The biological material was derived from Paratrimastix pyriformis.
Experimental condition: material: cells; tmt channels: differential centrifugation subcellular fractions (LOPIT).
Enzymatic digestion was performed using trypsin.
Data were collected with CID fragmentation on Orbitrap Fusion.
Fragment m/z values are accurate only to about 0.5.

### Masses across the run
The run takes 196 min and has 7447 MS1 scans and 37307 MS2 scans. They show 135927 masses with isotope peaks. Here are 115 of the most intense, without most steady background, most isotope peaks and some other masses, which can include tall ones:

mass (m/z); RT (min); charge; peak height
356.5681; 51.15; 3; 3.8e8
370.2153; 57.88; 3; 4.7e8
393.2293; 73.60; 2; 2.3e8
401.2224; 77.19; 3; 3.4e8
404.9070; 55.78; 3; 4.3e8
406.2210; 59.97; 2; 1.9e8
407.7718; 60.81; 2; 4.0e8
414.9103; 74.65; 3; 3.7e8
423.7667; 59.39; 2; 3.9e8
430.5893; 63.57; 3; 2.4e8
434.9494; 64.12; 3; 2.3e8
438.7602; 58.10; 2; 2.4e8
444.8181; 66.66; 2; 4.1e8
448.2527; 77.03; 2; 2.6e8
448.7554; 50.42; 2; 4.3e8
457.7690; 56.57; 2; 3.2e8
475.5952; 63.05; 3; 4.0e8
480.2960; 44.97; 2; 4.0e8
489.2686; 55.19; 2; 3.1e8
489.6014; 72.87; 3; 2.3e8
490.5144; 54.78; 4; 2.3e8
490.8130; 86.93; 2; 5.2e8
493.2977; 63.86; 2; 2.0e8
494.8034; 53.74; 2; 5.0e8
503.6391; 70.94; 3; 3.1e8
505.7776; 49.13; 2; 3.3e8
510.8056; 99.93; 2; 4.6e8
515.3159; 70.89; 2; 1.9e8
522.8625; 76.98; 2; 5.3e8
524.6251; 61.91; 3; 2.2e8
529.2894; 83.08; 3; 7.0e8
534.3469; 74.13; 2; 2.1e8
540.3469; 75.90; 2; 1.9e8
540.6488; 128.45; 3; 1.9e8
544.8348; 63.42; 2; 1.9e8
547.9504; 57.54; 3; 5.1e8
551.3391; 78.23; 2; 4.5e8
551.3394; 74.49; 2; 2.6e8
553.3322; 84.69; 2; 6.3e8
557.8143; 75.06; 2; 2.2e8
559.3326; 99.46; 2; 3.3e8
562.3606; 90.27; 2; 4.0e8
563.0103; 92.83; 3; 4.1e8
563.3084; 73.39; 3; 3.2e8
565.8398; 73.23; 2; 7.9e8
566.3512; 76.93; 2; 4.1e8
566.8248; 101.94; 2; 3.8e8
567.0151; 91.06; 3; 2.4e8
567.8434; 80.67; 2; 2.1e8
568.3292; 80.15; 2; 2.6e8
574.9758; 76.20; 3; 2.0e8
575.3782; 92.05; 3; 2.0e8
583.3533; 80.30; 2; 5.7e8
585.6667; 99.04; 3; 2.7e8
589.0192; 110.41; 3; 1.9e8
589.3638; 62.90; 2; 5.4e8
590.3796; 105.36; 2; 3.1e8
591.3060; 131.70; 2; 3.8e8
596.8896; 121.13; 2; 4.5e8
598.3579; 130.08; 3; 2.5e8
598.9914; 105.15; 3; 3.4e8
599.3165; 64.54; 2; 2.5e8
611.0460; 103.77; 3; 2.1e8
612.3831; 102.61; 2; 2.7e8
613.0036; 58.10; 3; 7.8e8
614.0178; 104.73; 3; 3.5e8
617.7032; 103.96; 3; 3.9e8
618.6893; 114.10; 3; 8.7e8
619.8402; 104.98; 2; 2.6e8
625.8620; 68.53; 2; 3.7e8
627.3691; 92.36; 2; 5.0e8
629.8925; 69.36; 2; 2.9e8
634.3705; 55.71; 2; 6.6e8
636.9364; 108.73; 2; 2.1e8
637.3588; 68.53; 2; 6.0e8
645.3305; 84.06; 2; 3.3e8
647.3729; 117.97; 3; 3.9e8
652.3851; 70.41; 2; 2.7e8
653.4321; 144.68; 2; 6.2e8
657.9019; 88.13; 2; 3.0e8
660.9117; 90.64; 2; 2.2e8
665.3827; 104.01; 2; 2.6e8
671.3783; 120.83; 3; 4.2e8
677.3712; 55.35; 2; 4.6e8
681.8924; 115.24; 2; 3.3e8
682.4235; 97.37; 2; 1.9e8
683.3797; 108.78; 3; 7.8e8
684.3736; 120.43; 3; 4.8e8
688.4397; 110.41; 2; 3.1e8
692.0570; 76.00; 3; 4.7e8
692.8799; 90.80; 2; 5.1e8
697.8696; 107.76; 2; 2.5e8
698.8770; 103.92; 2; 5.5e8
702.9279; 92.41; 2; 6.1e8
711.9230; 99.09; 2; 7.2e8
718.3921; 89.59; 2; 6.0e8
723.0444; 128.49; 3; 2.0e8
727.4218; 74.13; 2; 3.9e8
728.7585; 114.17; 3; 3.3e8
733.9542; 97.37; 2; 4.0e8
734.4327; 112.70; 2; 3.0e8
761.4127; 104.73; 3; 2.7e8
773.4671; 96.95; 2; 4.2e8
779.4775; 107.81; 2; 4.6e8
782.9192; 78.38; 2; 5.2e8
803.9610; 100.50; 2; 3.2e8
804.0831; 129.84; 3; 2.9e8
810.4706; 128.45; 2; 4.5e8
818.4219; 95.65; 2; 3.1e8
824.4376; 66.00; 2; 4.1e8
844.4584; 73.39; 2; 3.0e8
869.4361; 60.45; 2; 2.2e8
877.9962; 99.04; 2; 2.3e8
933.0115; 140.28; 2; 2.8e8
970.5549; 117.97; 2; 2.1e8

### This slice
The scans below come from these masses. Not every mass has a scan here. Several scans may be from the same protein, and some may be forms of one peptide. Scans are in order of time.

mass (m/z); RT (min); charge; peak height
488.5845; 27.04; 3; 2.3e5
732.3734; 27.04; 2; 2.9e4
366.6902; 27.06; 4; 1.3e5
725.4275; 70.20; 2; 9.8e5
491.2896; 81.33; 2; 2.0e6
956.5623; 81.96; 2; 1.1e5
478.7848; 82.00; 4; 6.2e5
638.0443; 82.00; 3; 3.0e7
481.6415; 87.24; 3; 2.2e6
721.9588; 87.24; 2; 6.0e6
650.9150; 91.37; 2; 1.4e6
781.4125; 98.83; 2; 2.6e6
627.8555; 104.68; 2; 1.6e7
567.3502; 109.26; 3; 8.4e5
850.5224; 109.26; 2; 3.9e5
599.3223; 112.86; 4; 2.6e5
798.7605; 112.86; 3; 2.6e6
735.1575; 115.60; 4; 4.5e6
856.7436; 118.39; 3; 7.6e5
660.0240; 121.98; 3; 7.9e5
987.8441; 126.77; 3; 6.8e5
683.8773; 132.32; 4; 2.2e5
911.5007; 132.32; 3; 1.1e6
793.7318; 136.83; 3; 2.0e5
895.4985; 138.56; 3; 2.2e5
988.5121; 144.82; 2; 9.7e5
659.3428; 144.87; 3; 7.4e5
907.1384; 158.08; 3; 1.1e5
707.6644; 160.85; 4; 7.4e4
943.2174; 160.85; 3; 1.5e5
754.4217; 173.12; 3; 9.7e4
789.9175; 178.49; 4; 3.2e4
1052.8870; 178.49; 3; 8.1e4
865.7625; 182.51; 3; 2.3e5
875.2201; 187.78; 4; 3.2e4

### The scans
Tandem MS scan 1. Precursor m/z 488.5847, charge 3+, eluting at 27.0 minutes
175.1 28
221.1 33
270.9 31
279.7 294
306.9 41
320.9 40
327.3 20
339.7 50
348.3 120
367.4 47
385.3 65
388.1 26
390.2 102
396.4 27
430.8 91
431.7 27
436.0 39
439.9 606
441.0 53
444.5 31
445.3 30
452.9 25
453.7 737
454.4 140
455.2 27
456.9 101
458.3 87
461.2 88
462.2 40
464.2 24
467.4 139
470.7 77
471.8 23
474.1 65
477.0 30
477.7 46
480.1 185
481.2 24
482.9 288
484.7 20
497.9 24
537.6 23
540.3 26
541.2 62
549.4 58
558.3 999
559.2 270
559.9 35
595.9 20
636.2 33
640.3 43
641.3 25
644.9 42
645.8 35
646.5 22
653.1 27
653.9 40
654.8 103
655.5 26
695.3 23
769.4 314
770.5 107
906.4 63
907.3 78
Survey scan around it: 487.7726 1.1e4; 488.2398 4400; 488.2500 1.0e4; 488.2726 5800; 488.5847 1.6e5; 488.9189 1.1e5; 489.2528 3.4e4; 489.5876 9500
Explained peaks: 175.1 (y1 +R), 390.2 (y3 +TN), 461.2 (y4 +A), 558.3 (y5 +P), 279.7 (y5^2), 695.3 (y6 +H), 348.3 (y6^2), 549.4 (y9^2 +IC(+57.02)E), 640.3 (b3 +(+229.16)-HIC(+57.02)), 769.4 (b4 +E), 906.4 (b5 +H), 453.7 (b5^2), 430.8 (b9^3), 482.9 (prec-18^3), 559.2 (y5+i), 770.5 (b4+i)
Candidate: (+229.16)-HIC(+57.02)EHPATNR, probability 99%

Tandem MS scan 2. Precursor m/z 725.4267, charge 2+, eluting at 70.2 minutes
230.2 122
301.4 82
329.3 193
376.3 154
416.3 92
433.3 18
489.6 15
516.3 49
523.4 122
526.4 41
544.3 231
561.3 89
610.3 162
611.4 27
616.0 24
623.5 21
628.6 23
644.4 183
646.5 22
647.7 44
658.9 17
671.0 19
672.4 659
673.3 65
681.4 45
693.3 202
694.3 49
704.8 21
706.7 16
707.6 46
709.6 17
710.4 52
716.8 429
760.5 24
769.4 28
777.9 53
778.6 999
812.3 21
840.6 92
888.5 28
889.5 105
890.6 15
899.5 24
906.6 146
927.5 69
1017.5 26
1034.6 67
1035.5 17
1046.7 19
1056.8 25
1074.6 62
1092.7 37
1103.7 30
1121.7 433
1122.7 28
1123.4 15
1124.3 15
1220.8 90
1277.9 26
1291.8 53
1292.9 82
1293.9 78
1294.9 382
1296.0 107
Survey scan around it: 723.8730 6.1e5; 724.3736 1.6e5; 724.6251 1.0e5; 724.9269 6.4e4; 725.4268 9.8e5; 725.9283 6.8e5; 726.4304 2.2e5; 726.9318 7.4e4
Explained peaks: 376.3 (y1 +K(+229.16)), 523.4 (y2 +F), 610.3 (y3 +S), 681.4 (y4 +A), 778.6 (y5 +P), 906.6 (y6 +Q), 1034.6 (y7 +Q), 1121.7 (y8 +S), 561.3 (y8^2), 329.3 (b1 +(+229.16)-V), 416.3 (b2 +S), 544.3 (b3 +Q), 672.4 (b4 +Q), 769.4 (b5 +P), 840.6 (b6 +A), 927.5 (b7 +S), 1074.6 (b8 +F), 760.5 (y5-18), 888.5 (y6-18), 889.5 (y6-17), 1017.5 (y7-17), 1103.7 (y8-18), 526.4 (b3-18), 301.4 (a1), 516.3 (a3), 644.4 (a4), 899.5 (a7), 716.8 (prec-18^2), 611.4 (y3+i), 673.3 (b4+i), 890.6 (y6-17+i), 1035.5 (y7+i), 1122.7 (y8+i)
Candidate: (+229.16)-VSQQPASFK(+229.16), probability 99%

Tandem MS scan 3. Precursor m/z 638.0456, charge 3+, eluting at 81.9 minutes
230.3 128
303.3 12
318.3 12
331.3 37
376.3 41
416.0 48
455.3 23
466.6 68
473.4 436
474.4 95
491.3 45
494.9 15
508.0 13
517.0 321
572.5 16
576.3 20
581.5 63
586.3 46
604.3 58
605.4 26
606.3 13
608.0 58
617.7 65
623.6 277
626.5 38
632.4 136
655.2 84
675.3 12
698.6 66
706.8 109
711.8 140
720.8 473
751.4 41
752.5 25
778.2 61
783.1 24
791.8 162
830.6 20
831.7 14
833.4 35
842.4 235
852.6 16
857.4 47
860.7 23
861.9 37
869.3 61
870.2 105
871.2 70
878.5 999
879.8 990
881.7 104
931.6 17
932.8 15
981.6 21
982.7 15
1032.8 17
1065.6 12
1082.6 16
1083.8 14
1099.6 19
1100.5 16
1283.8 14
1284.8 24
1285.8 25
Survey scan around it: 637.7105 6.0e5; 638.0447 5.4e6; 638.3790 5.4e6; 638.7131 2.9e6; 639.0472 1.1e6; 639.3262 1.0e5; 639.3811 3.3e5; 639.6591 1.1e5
Explained peaks: 376.3 (y1 +K(+229.16)), 473.4 (y2 +P), 830.6 (y3 +K(+229.16)), 416.0 (y3^2), 466.6 (y4^2 +T), 517.0 (y5^2 +T), 581.5 (y6^2 +E), 655.2 (y7^2 +F), 791.8 (y9^2 +C(+57.02)L), 331.3 (b1 +(+229.16)-T), 604.3 (b3 +C(+57.02)L), 751.4 (b4 +F), 981.6 (b6 +ET), 1082.6 (b7 +T), 720.8 (b8^2 +K(+229.16)), 455.3 (y2-18), 586.3 (b3-18), 576.3 (a3), 711.8 (y8^2 or b8-18^2), 632.4 (prec-18^3), 474.4 (y2+i), 605.4 (b3+i), 752.5 (b4+i), 831.7 (y3+i), 982.7 (b6+i)
Candidate: (+229.16)-TC(+57.02)LFETTK(+229.16)PK(+229.16), probability 99%

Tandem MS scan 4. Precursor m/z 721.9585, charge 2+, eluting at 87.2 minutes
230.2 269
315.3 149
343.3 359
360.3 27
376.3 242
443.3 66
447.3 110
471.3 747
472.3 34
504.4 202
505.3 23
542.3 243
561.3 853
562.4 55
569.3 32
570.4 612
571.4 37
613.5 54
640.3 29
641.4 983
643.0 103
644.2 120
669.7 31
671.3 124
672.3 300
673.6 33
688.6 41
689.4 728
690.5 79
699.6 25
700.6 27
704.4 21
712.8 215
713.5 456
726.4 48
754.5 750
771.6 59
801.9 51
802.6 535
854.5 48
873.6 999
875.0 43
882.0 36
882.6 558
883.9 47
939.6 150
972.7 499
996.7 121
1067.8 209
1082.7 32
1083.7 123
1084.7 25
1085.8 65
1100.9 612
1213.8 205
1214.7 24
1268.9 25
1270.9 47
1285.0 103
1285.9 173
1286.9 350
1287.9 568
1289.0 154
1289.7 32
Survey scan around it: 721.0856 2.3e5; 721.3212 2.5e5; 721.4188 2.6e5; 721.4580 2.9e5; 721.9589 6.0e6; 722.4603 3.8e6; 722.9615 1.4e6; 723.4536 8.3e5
Explained peaks: 376.3 (y1 +K(+229.16)), 447.3 (y2 +A), 504.4 (y3 +G), 561.3 (y4 +G), 689.4 (y5 +Q), 802.6 (y6 +I), 873.6 (y7 +A), 972.7 (y8 +V), 1100.9 (y9 +Q), 343.3 (b1 +(+229.16)-L), 471.3 (b2 +Q), 570.4 (b3 +V), 641.4 (b4 +A), 754.5 (b5 +I), 882.6 (b6 +Q), 939.6 (b7 +G), 996.7 (b8 +G), 1067.8 (b9 +A), 1082.7 (y9-18), 1083.7 (y9-17), 315.3 (a1), 443.3 (a2), 613.5 (a4), 712.8 (prec-18^2), 472.3 (b2+i), 505.3 (y3+i), 562.4 (y4+i), 571.4 (b3+i), 690.5 (y5+i), 1084.7 (y9-17+i)
Candidate: (+229.16)-LQVAIQGGAK(+229.16), probability 99%

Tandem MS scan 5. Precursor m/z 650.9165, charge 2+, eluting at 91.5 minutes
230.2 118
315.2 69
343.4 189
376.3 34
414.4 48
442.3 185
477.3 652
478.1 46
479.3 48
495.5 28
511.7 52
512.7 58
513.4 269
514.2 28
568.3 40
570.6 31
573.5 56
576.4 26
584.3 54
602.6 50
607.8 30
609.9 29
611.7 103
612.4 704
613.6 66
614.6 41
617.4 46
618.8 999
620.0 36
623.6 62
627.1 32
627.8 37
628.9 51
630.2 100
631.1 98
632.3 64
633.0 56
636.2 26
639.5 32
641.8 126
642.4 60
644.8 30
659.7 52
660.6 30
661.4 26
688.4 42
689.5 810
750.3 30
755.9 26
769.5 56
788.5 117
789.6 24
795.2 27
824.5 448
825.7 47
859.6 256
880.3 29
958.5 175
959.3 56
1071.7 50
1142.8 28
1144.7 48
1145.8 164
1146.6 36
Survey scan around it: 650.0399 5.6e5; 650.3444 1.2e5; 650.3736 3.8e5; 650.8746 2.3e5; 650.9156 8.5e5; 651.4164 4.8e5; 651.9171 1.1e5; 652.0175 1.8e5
Explained peaks: 376.3 (y1 +K(+229.16)), 477.3 (y2 +T), 689.5 (y4 +PD), 788.5 (y5 +V), 859.6 (y6 +A), 958.5 (y7 +V), 343.4 (b1 +(+229.16)-L), 442.3 (b2 +V), 513.4 (b3 +A), 612.4 (b4 +V), 824.5 (b6 +PD), 495.5 (b3-18), 315.2 (a1), 414.4 (a2), 641.8 (prec-18^2), 514.2 (b3+i), 613.6 (b4+i), 789.6 (y5+i), 825.7 (b6+i), 959.3 (y7+i)
Candidate: (+229.16)-LVAVPDTK(+229.16), probability 99%

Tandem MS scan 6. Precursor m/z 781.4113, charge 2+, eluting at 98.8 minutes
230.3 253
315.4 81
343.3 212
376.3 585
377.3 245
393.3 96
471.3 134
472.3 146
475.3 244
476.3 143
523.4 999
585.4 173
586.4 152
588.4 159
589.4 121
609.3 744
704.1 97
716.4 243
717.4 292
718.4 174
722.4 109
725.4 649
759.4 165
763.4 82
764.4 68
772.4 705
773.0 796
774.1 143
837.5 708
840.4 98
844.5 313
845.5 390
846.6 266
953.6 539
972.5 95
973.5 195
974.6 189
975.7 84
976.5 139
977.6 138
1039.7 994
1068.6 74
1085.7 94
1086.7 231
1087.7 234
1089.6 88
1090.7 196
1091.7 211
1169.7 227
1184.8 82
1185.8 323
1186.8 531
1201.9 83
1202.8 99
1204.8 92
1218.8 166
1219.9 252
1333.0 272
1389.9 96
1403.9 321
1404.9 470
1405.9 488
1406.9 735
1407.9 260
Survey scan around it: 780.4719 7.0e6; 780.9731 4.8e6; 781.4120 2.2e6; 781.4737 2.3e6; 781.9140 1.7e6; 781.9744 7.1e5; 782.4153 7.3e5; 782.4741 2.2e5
Explained peaks: 376.3 (y1 +K(+229.16)), 523.4 (y2 +F), 725.4 (y4 +SD), 840.4 (y5 +D), 953.6 (y6 +L), 1068.6 (y7 +D), 1169.7 (y8 +T), 585.4 (y8^2), 393.3 (b1 +(+229.16)-Y), 609.3 (b3 +TD), 722.4 (b4 +L), 837.5 (b5 +D), 1039.7 (b7 +SD), 1186.8 (b8 +F), 772.4 (prec-18^2)
Candidate: (+229.16)-YTDLDSDFK(+229.16), probability 99%

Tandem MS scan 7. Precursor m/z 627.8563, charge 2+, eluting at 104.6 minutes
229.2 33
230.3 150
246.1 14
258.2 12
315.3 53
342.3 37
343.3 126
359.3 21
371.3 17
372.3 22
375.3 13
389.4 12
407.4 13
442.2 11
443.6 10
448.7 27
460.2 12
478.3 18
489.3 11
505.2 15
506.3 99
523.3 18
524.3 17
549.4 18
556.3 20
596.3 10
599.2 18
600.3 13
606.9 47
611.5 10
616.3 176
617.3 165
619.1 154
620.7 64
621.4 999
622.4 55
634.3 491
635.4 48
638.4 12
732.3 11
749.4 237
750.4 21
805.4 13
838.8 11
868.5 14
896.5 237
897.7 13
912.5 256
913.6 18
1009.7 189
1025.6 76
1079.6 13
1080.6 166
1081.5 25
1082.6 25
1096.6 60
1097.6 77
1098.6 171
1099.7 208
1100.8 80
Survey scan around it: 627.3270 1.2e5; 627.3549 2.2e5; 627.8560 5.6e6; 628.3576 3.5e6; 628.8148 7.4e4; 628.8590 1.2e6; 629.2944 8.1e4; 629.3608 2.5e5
Explained peaks: 359.3 (y3 +LAR), 634.3 (y5 +QF), 912.5 (y7 +YD), 343.3 (b1 +(+229.16)-L), 621.4 (b3 +YD), 896.5 (b5 +QF), 1009.7 (b6 +L), 1080.6 (b7 +A), 229.2 (y2-17), 342.3 (y3-17), 315.3 (a1), 506.3 (b2 or y4), 749.4 (y6 or b4), 619.1 (prec-18^2), 622.4 (b3+i), 635.4 (y5+i), 913.6 (y7+i), 1081.5 (b7+i)
Candidate: (+229.16)-LYDQFLAR, probability 99%

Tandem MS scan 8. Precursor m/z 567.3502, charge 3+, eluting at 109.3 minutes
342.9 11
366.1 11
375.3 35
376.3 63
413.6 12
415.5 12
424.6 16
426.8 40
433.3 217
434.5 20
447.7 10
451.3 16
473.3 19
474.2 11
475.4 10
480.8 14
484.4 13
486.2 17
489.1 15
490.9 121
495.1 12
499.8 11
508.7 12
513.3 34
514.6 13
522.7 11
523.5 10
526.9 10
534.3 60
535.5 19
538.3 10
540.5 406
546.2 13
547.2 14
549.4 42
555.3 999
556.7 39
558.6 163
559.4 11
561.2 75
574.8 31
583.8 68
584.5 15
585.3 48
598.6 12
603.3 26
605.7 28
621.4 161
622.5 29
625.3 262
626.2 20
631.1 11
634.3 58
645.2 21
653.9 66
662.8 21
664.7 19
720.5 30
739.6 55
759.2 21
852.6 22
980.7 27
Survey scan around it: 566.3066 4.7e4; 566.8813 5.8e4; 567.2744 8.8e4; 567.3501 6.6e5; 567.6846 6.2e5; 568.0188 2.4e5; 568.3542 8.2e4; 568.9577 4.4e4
Explained peaks: 376.3 (y1 +K(+229.16)), 433.3 (y2 +G), 534.3 (y3 +T), 621.4 (y4 +S), 720.5 (y5 +V), 513.3 (b3 +(+229.16)-ALV), 739.6 (b5 +PE), 852.6 (b6 +I), 426.8 (b6^2), 980.7 (b7 +Q), 490.9 (b7^2), 540.5 (b8^2 +V), 583.8 (b9^2 +S), 625.3 (b10-18^2), 653.9 (b11-18^2), 434.5 (y2+i), 535.5 (y3+i), 622.5 (y4+i)
Candidate: (+229.16)-ALVPEIQVSTGK(+229.16), probability 99%

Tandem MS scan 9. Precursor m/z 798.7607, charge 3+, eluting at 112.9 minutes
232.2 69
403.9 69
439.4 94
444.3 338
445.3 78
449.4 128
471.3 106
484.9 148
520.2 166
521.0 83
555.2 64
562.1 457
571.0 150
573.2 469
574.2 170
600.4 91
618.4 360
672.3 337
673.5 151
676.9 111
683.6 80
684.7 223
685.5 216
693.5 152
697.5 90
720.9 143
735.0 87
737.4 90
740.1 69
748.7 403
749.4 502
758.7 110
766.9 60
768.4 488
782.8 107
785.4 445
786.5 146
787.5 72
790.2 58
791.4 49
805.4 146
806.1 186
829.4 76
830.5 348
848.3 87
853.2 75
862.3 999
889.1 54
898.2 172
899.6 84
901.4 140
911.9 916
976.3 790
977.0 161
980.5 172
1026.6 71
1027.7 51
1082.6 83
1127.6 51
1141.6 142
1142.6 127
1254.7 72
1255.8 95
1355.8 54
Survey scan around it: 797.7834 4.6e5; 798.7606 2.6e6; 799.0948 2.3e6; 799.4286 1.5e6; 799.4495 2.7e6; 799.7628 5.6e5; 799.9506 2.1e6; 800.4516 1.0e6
Explained peaks: 232.2 (y2 +GR), 444.3 (y4 +PD), 573.2 (y5 +E), 672.3 (y6 +V), 785.4 (y7 +L), 1026.6 (y9 +QI), 1141.6 (y10 +D), 1254.7 (y11 +L), 1355.8 (y12 +T), 829.4 (y15^2 +C(+57.02)AA), 898.2 (y16^2 +H), 600.4 (b4), 737.4 (b5 +H), 449.4 (b6^2 +C(+57.02)), 484.9 (b7^2 +A), 520.2 (b8^2 +A), 571.0 (b9^2 +T), 684.7 (b11^2 +LD), 748.7 (b12^2 +Q), 805.4 (b13^2 +I), 862.3 (b14^2 +L), 911.9 (b15^2 +V), 976.3 (b16^2 +E), 555.2 (y5-18), 768.4 (y7-17), 889.1 (y16-18^2), 618.4 (b10-18^2), 853.2 (b14-18^2), 445.3 (y4+i), 574.2 (y5+i), 673.5 (y6+i), 786.5 (y7+i), 1027.7 (y9+i), 1142.6 (y10+i)
Candidate: (+229.16)-GVTLHC(+57.02)AATLDQILVEPDGR, probability 99%

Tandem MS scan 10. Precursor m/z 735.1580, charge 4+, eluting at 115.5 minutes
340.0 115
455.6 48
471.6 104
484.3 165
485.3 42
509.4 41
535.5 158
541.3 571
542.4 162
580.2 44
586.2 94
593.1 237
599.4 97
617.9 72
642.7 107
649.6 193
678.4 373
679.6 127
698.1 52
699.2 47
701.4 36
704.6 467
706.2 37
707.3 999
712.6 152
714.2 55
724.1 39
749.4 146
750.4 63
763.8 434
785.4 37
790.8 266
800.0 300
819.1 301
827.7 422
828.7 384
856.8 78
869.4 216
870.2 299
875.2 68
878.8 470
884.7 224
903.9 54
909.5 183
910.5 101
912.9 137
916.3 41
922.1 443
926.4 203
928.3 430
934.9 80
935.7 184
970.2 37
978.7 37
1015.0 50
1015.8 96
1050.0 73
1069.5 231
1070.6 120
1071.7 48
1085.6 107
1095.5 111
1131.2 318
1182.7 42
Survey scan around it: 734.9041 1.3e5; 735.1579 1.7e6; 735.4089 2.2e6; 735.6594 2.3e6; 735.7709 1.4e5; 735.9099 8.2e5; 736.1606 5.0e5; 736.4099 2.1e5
Explained peaks: 484.3 (y4), 541.3 (y5 +G), 678.4 (y6 +H), 340.0 (y6^2), 749.4 (y7 +A), 909.5 (y8 +C(+57.02)), 1069.5 (y9 +C(+57.02)), 535.5 (y9^2), 1182.7 (y10 +I), 642.7 (y11^2 +T), 471.6 (y12^3 +E), 704.6 (y16^3), 599.4 (b4), 593.1 (b7^2 +LDK(+229.16)), 649.6 (b8^2 +L), 878.8 (b12^2), 934.9 (b13^2 +I), 1015.0 (b14^2 +C(+57.02)), 1095.5 (b15^2 +C(+57.02)), 800.0 (b17^3 +AH), 922.1 (b21^3), 707.3 (y12^2 or b9^2), 763.8 (y13^2 or b10^2), 819.1 (b11-18^2 or b18^3), 827.7 (b6 or b11^2), 485.3 (y4+i), 542.4 (y5+i), 679.6 (y6+i), 750.4 (y7+i), 910.5 (y8+i), 1070.6 (y9+i)
Candidate: (+229.16)-GLAQLDK(+229.16)LDIETIC(+57.02)C(+57.02)AHGPVIR, probability 99%

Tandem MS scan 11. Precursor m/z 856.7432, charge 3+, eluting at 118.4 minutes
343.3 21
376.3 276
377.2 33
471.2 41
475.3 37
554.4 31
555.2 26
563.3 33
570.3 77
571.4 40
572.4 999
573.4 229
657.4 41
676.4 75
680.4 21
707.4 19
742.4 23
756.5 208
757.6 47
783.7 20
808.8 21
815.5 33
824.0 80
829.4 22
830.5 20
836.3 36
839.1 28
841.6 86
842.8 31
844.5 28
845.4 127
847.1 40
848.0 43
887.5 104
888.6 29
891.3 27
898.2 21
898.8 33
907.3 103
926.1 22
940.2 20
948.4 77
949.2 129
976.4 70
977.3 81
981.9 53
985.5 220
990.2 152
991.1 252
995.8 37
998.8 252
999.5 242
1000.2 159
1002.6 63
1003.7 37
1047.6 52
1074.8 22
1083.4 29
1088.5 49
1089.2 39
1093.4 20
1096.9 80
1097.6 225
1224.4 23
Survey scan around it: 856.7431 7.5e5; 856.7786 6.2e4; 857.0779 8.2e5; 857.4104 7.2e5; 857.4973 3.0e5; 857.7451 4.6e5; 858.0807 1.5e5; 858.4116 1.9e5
Explained peaks: none made
Candidate: not identified

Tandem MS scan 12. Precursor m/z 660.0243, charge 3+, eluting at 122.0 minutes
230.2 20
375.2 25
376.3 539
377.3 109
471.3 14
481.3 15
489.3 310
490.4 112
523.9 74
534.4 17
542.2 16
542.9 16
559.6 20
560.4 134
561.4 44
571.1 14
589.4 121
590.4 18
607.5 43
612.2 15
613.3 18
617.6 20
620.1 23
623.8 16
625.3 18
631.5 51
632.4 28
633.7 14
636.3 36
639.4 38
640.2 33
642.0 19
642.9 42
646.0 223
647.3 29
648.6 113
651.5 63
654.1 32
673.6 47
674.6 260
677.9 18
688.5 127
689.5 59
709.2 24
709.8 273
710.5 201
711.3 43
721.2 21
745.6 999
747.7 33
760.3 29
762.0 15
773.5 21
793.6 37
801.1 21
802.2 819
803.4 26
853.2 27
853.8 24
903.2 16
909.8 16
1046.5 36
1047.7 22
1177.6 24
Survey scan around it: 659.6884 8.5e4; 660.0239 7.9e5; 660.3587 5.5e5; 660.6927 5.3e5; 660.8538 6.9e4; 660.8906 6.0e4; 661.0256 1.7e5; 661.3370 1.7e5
Explained peaks: 376.3 (y1 +K(+229.16)), 489.3 (y2 +L), 560.4 (y3 +A), 631.5 (y4 +A), 688.5 (y5 +G), 1046.5 (b8), 523.9 (b8^2), 1177.6 (b9 +M), 589.4 (b9^2), 674.6 (b11^2 +LG), 709.8 (b12^2 +A), 745.6 (b13^2 +A), 802.2 (b14^2 +L), 646.0 (b10^2 or y11^2), 377.3 (y1+i), 490.4 (y2+i), 561.4 (y3+i), 632.4 (y4+i), 689.5 (y5+i), 1047.7 (b8+i)
Candidate: (+229.16)-VEDDASAEMLGAALK(+229.16), probability 99%

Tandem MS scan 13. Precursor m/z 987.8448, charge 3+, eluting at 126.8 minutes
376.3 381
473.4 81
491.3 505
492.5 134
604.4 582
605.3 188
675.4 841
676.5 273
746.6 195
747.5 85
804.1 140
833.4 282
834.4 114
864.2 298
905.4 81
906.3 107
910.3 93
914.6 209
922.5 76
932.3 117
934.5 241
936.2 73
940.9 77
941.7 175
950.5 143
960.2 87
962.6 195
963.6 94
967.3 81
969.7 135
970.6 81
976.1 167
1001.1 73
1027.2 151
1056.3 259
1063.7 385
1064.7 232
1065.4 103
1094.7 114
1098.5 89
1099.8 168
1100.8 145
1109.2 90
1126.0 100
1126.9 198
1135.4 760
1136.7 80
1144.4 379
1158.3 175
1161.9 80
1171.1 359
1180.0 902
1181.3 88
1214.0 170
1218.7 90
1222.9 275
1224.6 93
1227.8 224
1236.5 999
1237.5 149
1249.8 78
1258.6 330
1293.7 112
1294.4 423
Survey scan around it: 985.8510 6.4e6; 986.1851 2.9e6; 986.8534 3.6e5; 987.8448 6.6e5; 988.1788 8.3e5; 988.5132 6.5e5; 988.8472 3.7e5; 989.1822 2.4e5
Explained peaks: none made
Candidate: no confident match

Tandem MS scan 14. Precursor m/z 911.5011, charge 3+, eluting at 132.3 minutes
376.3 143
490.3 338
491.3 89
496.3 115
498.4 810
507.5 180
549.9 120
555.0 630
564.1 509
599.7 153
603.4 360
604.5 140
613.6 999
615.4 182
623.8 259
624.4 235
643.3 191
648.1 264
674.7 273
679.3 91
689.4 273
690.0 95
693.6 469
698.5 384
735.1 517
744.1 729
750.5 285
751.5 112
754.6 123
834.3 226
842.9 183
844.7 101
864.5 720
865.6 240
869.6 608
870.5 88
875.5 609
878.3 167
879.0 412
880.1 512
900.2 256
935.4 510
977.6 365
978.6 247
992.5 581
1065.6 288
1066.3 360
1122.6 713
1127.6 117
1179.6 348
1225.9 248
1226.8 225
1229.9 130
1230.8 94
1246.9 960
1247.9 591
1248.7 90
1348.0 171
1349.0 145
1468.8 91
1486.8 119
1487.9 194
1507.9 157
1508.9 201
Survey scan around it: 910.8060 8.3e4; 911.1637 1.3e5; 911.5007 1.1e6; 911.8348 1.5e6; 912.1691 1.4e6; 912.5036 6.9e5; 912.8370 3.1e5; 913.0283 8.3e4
Explained peaks: 376.3 (y1 +K(+229.16)), 490.3 (y2 +N), 603.4 (y3 +L), 750.5 (y4 +F), 864.5 (y5 +N), 977.6 (y6 +L), 1246.9 (y9 +PTA), 674.7 (y10^2 +T), 1507.9 (y11 +C(+57.02)), 754.6 (y11^2), 496.3 (b2 +(+229.16)-EH), 643.3 (b3 +F), 507.5 (b7^2), 564.1 (b8^2 +L), 1225.9 (b9 +V), 613.6 (b9^2), 693.6 (b10^2 +C(+57.02)), 1486.8 (b11 +T), 744.1 (b11^2), 842.9 (b13^2 +PT), 935.4 (b15^2 +AL), 992.5 (b16^2 +N), 1065.6 (b17^2 +F), 1122.6 (b18^2 +L), 1179.6 (b19^2 +N), 1468.8 (b11-18), 735.1 (b11-18^2), 869.6 (b14-18^2), 615.4 (a3), 491.3 (y2+i), 604.5 (y3+i), 751.5 (y4+i), 865.6 (y5+i), 978.6 (y6+i), 1226.8 (b9+i), 1247.9 (y9+i)
Candidate: (+229.16)-EHFPTATLVC(+57.02)TPTALNFLNK(+229.16), probability 99%

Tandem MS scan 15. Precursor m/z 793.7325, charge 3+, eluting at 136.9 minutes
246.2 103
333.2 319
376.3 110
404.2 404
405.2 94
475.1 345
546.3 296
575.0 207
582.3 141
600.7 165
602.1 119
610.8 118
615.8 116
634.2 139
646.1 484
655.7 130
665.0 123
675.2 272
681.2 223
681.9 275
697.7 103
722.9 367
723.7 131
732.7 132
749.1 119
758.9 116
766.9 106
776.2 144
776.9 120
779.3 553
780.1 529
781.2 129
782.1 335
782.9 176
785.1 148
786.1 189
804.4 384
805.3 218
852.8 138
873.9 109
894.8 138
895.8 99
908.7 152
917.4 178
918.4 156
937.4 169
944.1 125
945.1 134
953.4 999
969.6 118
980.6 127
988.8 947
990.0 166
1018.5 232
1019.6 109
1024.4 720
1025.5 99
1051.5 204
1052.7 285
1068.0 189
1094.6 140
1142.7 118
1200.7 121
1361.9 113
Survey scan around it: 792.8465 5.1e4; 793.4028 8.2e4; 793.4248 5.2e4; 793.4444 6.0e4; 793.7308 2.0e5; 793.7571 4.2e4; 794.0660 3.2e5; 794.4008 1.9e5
Explained peaks: 246.2 (y2 +AR), 333.2 (y3 +S), 404.2 (y4 +A), 475.1 (y5 +A), 546.3 (y6 +A), 675.2 (y7 +E), 804.4 (y8 +E), 917.4 (y9 +L), 1018.5 (y10 +T), 665.0 (y14^2), 937.4 (b6), 1051.5 (b7 +N), 646.1 (b10^2 +PAA), 953.4 (b16^2), 988.8 (b17^2 +A), 1024.4 (b18^2 +A), 1068.0 (b19^2 +S), 722.9 (b12-18^2), 779.3 (b13-18^2), 908.7 (b15-18^2), 944.1 (b16-18^2), 405.2 (y4+i), 805.3 (y8+i), 1019.6 (y10+i)
Candidate: (+229.16)-WAFSSENPAAATLEEAAASAR, probability 99%

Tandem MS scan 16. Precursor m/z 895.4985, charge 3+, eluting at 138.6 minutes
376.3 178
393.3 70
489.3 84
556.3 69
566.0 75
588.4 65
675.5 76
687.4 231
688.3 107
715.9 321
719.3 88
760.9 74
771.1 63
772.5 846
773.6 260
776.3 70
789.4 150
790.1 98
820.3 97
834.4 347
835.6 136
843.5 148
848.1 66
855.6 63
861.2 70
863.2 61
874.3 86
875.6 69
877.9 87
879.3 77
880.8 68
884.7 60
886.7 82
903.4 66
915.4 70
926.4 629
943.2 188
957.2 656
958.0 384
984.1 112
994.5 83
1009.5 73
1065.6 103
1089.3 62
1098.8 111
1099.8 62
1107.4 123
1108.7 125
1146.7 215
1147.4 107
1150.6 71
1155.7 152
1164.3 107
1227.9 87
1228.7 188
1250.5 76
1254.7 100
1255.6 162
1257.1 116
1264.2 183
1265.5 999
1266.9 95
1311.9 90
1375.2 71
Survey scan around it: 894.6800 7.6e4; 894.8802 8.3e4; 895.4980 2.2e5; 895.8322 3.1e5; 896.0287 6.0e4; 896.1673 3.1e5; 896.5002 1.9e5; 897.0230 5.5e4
Explained peaks: 376.3 (y1 +K(+229.16)), 489.3 (y2 +L), 588.4 (y3 +V), 675.5 (y4 +S), 772.5 (y5 +P), 687.4 (y8^2 +PFK(+229.16)), 715.9 (y9^2 +G), 789.4 (y10^2 +F), 926.4 (y12^2 +C(+57.02)I), 393.3 (b1 +(+229.16)-Y), 556.3 (b2 +Y), 719.3 (b3 +Y), 834.4 (b4 +D), 994.5 (b5 +C(+57.02)), 1107.4 (b6 +I), 1254.7 (b7 +F), 957.2 (b11^2), 1098.8 (b14^2 +PSV), 773.6 (y5+i)
Candidate: (+229.16)-YYYDC(+57.02)IFGPFK(+229.16)PSVLK(+229.16), probability 99%

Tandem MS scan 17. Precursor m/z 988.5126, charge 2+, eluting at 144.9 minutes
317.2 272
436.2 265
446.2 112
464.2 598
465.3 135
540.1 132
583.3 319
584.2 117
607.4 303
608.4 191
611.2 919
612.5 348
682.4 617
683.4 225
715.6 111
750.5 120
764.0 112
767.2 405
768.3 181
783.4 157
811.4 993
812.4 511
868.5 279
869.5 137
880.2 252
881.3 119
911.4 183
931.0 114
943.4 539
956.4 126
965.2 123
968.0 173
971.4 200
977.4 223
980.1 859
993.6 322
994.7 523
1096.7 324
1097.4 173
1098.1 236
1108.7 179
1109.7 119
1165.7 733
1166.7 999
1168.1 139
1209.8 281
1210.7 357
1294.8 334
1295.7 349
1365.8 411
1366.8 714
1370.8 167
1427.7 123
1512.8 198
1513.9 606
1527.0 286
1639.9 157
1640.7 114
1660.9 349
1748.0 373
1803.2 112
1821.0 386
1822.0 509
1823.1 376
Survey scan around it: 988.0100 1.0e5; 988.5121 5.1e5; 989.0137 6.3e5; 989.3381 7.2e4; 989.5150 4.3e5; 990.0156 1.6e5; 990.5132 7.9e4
Explained peaks: 607.4 (y5), 767.2 (y6 +C(+57.02)), 993.6 (y8 +LI), 1108.7 (y9 +D), 1165.7 (y10 +G), 1294.8 (y11 +E), 1365.8 (y12 +A), 1512.8 (y13 +F), 317.2 (b1 +(+229.16)-S), 464.2 (b2 +F), 611.2 (b3 +F), 682.4 (b4 +A), 811.4 (b5 +E), 868.5 (b6 +G), 1096.7 (b8 +DL), 1209.8 (b9 +I), 750.5 (y6-17), 446.2 (b2-18), 436.2 (a2), 783.4 (a5), 583.3 (a3 or y10^2), 465.3 (b2+i), 683.4 (b4+i), 768.3 (y6+i), 812.4 (b5+i), 869.5 (b6+i), 1109.7 (y9+i)
Candidate: (+229.16)-SFFAEGDLIC(+57.02)GVIYR, probability 99%

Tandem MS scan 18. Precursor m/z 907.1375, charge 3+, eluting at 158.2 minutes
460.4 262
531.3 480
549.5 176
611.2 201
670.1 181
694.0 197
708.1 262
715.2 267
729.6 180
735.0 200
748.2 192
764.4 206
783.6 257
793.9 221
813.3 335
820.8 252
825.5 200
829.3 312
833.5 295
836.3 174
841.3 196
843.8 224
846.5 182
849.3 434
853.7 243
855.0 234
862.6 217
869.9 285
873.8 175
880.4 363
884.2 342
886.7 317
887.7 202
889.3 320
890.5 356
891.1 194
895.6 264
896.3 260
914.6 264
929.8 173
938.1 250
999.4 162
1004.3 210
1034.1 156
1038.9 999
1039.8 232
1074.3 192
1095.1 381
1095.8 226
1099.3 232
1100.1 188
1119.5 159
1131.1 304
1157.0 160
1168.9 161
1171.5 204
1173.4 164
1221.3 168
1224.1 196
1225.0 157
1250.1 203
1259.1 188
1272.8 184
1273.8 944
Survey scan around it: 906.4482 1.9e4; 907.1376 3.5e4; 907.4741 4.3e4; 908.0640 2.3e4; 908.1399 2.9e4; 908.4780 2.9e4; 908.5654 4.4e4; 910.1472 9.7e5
Explained peaks: 460.4 (y4), 531.3 (y5 +A), 914.6 (y9), 846.5 (b6), 1038.9 (b18^2), 1095.1 (b19^2 +I), 1131.1 (b20^2 +A), 825.5 (y8-18), 729.6 (b5-18)
Candidate: (+229.16)-VALAYVSAYGYTGEMAQAIAEGVR, probability 90%

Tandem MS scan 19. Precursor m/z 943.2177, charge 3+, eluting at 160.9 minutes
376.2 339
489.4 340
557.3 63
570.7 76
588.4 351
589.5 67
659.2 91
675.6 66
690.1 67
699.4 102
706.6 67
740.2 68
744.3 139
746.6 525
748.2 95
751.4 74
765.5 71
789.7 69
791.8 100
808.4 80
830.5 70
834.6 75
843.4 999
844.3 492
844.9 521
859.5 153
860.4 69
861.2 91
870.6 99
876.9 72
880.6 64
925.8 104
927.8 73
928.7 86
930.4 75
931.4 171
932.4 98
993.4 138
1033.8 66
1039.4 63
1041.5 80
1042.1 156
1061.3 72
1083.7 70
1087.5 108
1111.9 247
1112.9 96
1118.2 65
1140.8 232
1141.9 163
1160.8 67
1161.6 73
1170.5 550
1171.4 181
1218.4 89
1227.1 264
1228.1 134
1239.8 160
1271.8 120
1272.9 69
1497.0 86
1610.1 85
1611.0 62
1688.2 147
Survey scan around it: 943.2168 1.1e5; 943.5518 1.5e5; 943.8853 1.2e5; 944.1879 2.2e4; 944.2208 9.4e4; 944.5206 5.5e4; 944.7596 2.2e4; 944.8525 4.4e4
Explained peaks: 376.2 (y1 +K(+229.16)), 489.4 (y2 +L), 588.4 (y3 +V), 659.2 (y4 +A), 746.6 (y5 +S), 859.5 (y6 +L), 1140.8 (y9 +PLA), 993.4 (y17^2), 843.4 (b6), 1087.5 (b8 +PF), 1271.8 (b10 +AI), 844.9 (b14^2), 1041.5 (b18^2), 1170.5 (b21^2 +SAV), 1227.1 (b22^2 +L), 1033.8 (y18-18^2), 1111.9 (b20-18^2), 744.3 (b5 or b12^2), 589.5 (y3+i), 844.3 (b6+i), 860.4 (y6+i), 1141.9 (y9+i), 1272.9 (b10+i)
Candidate: (+229.16)-GDIQTVPFAIQSNSPLALSAVLK(+229.16), probability 99%

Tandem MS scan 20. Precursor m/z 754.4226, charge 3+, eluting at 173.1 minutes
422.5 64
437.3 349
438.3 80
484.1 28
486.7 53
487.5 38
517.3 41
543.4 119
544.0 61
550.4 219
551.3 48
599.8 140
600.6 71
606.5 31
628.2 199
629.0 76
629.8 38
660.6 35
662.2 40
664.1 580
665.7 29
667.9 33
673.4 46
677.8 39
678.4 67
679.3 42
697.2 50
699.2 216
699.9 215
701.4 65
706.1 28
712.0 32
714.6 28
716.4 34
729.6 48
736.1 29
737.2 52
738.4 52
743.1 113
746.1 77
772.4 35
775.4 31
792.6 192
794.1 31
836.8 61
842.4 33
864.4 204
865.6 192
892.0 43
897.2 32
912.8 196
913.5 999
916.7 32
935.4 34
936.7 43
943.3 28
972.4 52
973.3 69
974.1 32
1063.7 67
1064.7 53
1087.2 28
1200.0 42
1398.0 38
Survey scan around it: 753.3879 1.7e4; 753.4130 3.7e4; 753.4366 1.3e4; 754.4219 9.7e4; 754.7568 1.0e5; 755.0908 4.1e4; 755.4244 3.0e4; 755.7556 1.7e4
Explained peaks: 437.3 (y4), 550.4 (y5 +L), 678.4 (y6 +Q), 864.4 (y7 +W), 1063.7 (y10 +GAA), 772.4 (b6), 543.4 (b9^2 +AEL), 599.8 (b10^2 +L), 628.2 (b11^2 +G), 664.1 (b12^2 +A), 699.2 (b13^2 +A), 792.6 (b14^2 +W), 913.5 (b16^2 +QL), 438.3 (y4+i), 551.3 (y5+i), 1064.7 (y10+i)
Candidate: (+229.16)-TLAGAEAELLGAAWQLPLAH, probability 90%

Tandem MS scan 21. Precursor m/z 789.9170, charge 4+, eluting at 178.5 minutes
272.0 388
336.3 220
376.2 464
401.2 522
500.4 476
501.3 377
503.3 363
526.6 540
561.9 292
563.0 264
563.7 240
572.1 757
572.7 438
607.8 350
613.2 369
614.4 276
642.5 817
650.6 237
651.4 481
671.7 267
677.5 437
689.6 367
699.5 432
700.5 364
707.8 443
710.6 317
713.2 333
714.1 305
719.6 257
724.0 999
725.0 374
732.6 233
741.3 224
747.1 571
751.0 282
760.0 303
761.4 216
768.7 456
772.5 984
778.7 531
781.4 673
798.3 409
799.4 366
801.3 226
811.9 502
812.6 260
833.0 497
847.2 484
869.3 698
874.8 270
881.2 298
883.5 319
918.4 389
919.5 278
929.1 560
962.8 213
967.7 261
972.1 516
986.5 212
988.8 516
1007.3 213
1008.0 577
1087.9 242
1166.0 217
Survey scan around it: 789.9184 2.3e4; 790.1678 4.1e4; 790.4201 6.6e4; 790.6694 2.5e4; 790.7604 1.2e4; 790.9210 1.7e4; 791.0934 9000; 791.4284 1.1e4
Explained peaks: 272.0 (y2 +PR), 401.2 (y3 +E), 500.4 (y4 +V), 613.2 (y5 +L), 967.7 (y9), 747.1 (y13^2), 811.9 (y14^2 +E), 847.2 (y15^2 +A), 972.1 (y17^2 +SY), 1008.0 (y18^2 +A), 1087.9 (y19^2 +C(+57.02)), 503.3 (b2 +(+229.16)-LC(+57.02)), 699.5 (b4 +PV), 833.0 (b13^2)
Candidate: (+229.16)-LC(+57.02)PVVANC(+57.02)ASYAEPLWEGVVVLVEPR, probability 99%

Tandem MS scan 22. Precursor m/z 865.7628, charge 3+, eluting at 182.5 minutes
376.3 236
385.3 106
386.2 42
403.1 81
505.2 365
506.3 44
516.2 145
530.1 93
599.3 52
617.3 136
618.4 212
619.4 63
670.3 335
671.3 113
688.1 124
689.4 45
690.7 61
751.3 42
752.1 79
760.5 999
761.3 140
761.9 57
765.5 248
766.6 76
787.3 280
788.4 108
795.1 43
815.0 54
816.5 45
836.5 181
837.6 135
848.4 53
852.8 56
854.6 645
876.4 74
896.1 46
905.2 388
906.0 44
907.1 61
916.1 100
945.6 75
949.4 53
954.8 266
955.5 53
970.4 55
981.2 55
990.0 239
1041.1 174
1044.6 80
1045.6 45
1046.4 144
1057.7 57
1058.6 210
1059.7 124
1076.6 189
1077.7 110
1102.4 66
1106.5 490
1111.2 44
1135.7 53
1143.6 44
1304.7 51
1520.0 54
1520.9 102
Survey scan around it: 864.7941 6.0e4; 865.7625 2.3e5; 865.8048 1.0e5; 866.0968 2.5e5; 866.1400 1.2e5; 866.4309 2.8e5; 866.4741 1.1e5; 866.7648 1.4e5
Explained peaks: 376.3 (y1 +K(+229.16)), 505.2 (y2 +E), 618.4 (y3 +I), 765.5 (y4 +F), 836.5 (y5 +A), 848.4 (y13^2), 905.2 (y14^2 +N), 954.8 (y15^2 +V), 403.1 (b3 +(+42.01)-AC(+57.02)E), 516.2 (b4 +I), 617.3 (b5 +T), 688.1 (b6 +A), 787.3 (b7 +V), 916.1 (b17^2), 1046.4 (b19^2 +FI), 896.1 (y14-18^2), 945.6 (y15-18^2), 599.3 (b5-18), 670.3 (b6-18), 815.0 (b15-18^2), 907.1 (b17-18^2), 506.3 (y2+i), 619.4 (y3+i), 671.3 (b6-18+i), 766.6 (y4+i), 788.4 (b7+i)
Candidate: (+42.01)-AC(+57.02)EITAVNDDLDDATIAFIEK(+229.16), probability 99%

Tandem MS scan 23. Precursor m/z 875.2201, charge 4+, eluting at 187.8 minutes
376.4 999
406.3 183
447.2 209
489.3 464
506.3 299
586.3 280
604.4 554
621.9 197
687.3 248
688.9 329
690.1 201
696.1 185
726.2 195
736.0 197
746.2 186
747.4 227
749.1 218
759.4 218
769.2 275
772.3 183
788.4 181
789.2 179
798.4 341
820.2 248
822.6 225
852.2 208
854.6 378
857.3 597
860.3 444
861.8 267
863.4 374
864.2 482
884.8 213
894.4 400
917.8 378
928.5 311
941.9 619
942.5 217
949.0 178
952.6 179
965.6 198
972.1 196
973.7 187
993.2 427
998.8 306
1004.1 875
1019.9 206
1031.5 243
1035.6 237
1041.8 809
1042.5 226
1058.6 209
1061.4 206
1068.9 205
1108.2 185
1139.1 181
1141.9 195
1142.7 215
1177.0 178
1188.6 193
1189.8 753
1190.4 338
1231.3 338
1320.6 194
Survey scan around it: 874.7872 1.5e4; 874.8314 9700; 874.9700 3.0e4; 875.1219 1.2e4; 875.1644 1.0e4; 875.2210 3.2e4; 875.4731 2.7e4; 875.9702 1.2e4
Explained peaks: none made
Candidate: unidentified

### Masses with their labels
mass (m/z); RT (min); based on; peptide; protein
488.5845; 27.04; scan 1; (+229.16)-HIC(+57.02)EHPATNR; Phthiocerol synthesis polyketide synthase type I PpsE (A0ABQ8ULC0)
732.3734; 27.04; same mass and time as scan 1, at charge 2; (+229.16)-HIC(+57.02)EHPATNR; Phthiocerol synthesis polyketide synthase type I PpsE (A0ABQ8ULC0)
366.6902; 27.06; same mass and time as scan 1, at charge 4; (+229.16)-HIC(+57.02)EHPATNR; Phthiocerol synthesis polyketide synthase type I PpsE (A0ABQ8ULC0)
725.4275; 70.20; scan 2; (+229.16)-VSQQPASFK(+229.16); Phthiocerol synthesis polyketide synthase type I PpsE (A0ABQ8ULC0)
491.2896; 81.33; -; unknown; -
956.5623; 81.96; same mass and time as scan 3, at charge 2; (+229.16)-TC(+57.02)LFETTK(+229.16)PK(+229.16); Flavo-diiron protein FprA1 (A0ABQ8UF57)
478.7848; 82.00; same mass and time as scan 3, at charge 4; (+229.16)-TC(+57.02)LFETTK(+229.16)PK(+229.16); Flavo-diiron protein FprA1 (A0ABQ8UF57)
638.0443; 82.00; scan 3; (+229.16)-TC(+57.02)LFETTK(+229.16)PK(+229.16); Flavo-diiron protein FprA1 (A0ABQ8UF57)
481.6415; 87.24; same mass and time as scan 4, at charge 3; (+229.16)-LQVAIQGGAK(+229.16); Flavo-diiron protein FprA1 (A0ABQ8UF57)
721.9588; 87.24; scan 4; (+229.16)-LQVAIQGGAK(+229.16); Flavo-diiron protein FprA1 (A0ABQ8UF57)
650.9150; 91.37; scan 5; (+229.16)-LVAVPDTK(+229.16); Phthiocerol synthesis polyketide synthase type I PpsE (A0ABQ8ULC0)
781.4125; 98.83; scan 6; (+229.16)-YTDLDSDFK(+229.16); Uncharacterized protein (A0ABQ8UHK7)
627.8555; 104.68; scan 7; (+229.16)-LYDQFLAR; Flavo-diiron protein FprA1 (A0ABQ8UF57)
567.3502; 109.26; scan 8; (+229.16)-ALVPEIQVSTGK(+229.16); Hydrocephalus-inducing protein (A0ABQ8UWF2)
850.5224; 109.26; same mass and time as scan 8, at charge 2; (+229.16)-ALVPEIQVSTGK(+229.16); Hydrocephalus-inducing protein (A0ABQ8UWF2)
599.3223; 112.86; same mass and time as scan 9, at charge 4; (+229.16)-GVTLHC(+57.02)AATLDQILVEPDGR; Flavo-diiron protein FprA1 (A0ABQ8UF57)
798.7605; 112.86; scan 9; (+229.16)-GVTLHC(+57.02)AATLDQILVEPDGR; Flavo-diiron protein FprA1 (A0ABQ8UF57)
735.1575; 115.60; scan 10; (+229.16)-GLAQLDK(+229.16)LDIETIC(+57.02)C(+57.02)AHGPVIR; a variant or close relative of Flavo-diiron protein FprA1 (A0ABQ8UF57)
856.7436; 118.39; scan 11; unknown; -
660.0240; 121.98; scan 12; (+229.16)-VEDDASAEMLGAALK(+229.16); Hydrocephalus-inducing protein (A0ABQ8UWF2)
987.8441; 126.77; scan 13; unknown; -
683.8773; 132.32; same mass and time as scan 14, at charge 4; (+229.16)-EHFPTATLVC(+57.02)TPTALNFLNK(+229.16); Flavo-diiron protein FprA1 (A0ABQ8UF57)
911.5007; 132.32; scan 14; (+229.16)-EHFPTATLVC(+57.02)TPTALNFLNK(+229.16); Flavo-diiron protein FprA1 (A0ABQ8UF57)
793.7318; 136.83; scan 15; (+229.16)-WAFSSENPAAATLEEAAASAR; Phthiocerol synthesis polyketide synthase type I PpsE (A0ABQ8ULC0)
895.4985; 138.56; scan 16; (+229.16)-YYYDC(+57.02)IFGPFK(+229.16)PSVLK(+229.16); a variant or close relative of Flavo-diiron protein FprA1 (A0ABQ8UF57)
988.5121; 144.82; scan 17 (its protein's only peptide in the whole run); (+229.16)-SFFAEGDLIC(+57.02)GVIYR; Exosome complex exonuclease RRP4 (A0ABQ8UGW2) (rests on one peptide)
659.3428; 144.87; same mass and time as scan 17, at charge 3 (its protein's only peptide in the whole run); (+229.16)-SFFAEGDLIC(+57.02)GVIYR; Exosome complex exonuclease RRP4 (A0ABQ8UGW2) (rests on one peptide)
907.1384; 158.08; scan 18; (+229.16)-VALAYVSAYGYTGEMAQAIAEGVR; Flavo-diiron protein FprA1 (A0ABQ8UF57)
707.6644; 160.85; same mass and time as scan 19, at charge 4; (+229.16)-GDIQTVPFAIQSNSPLALSAVLK(+229.16); Hydrocephalus-inducing protein (A0ABQ8UWF2)
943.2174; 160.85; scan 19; (+229.16)-GDIQTVPFAIQSNSPLALSAVLK(+229.16); Hydrocephalus-inducing protein (A0ABQ8UWF2)
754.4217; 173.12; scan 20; (+229.16)-TLAGAEAELLGAAWQLPLAH; Phthiocerol synthesis polyketide synthase type I PpsE (A0ABQ8ULC0)
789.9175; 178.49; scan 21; (+229.16)-LC(+57.02)PVVANC(+57.02)ASYAEPLWEGVVVLVEPR; Phthiocerol synthesis polyketide synthase type I PpsE (A0ABQ8ULC0)
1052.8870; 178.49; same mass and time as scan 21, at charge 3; (+229.16)-LC(+57.02)PVVANC(+57.02)ASYAEPLWEGVVVLVEPR; Phthiocerol synthesis polyketide synthase type I PpsE (A0ABQ8ULC0)
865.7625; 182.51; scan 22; (+42.01)-AC(+57.02)EITAVNDDLDDATIAFIEK(+229.16); a variant or close relative of Uncharacterized protein (A0ABQ8UHK7)
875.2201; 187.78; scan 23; unknown; -

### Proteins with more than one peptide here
- Scans 1, 2, 5, 15, 20 and 21: 6 peptides of Phthiocerol synthesis polyketide synthase type I PpsE (PAPYR_3712, A0ABQ8ULC0). These scans cover residues 107-114, 187-212, 276-285, 2202-2210, 2435-2455 and 2500-2519 of its 2519 residues.
- Scans 3, 4, 7, 9, 10, 14, 16 and 18: 8 peptides of Flavo-diiron protein FprA1 (PAPYR_9608, A0ABQ8UF57) or of its close relatives.
- Scans 6 and 22: 2 peptides of Uncharacterized protein (PAPYR_5478, A0ABQ8UHK7) or of its close relatives.
- Scans 8, 12 and 19: 3 peptides of Hydrocephalus-inducing protein (PAPYR_1598, A0ABQ8UWF2). These scans cover residues 146-157, 600-622 and 931-945 of its 1031 residues.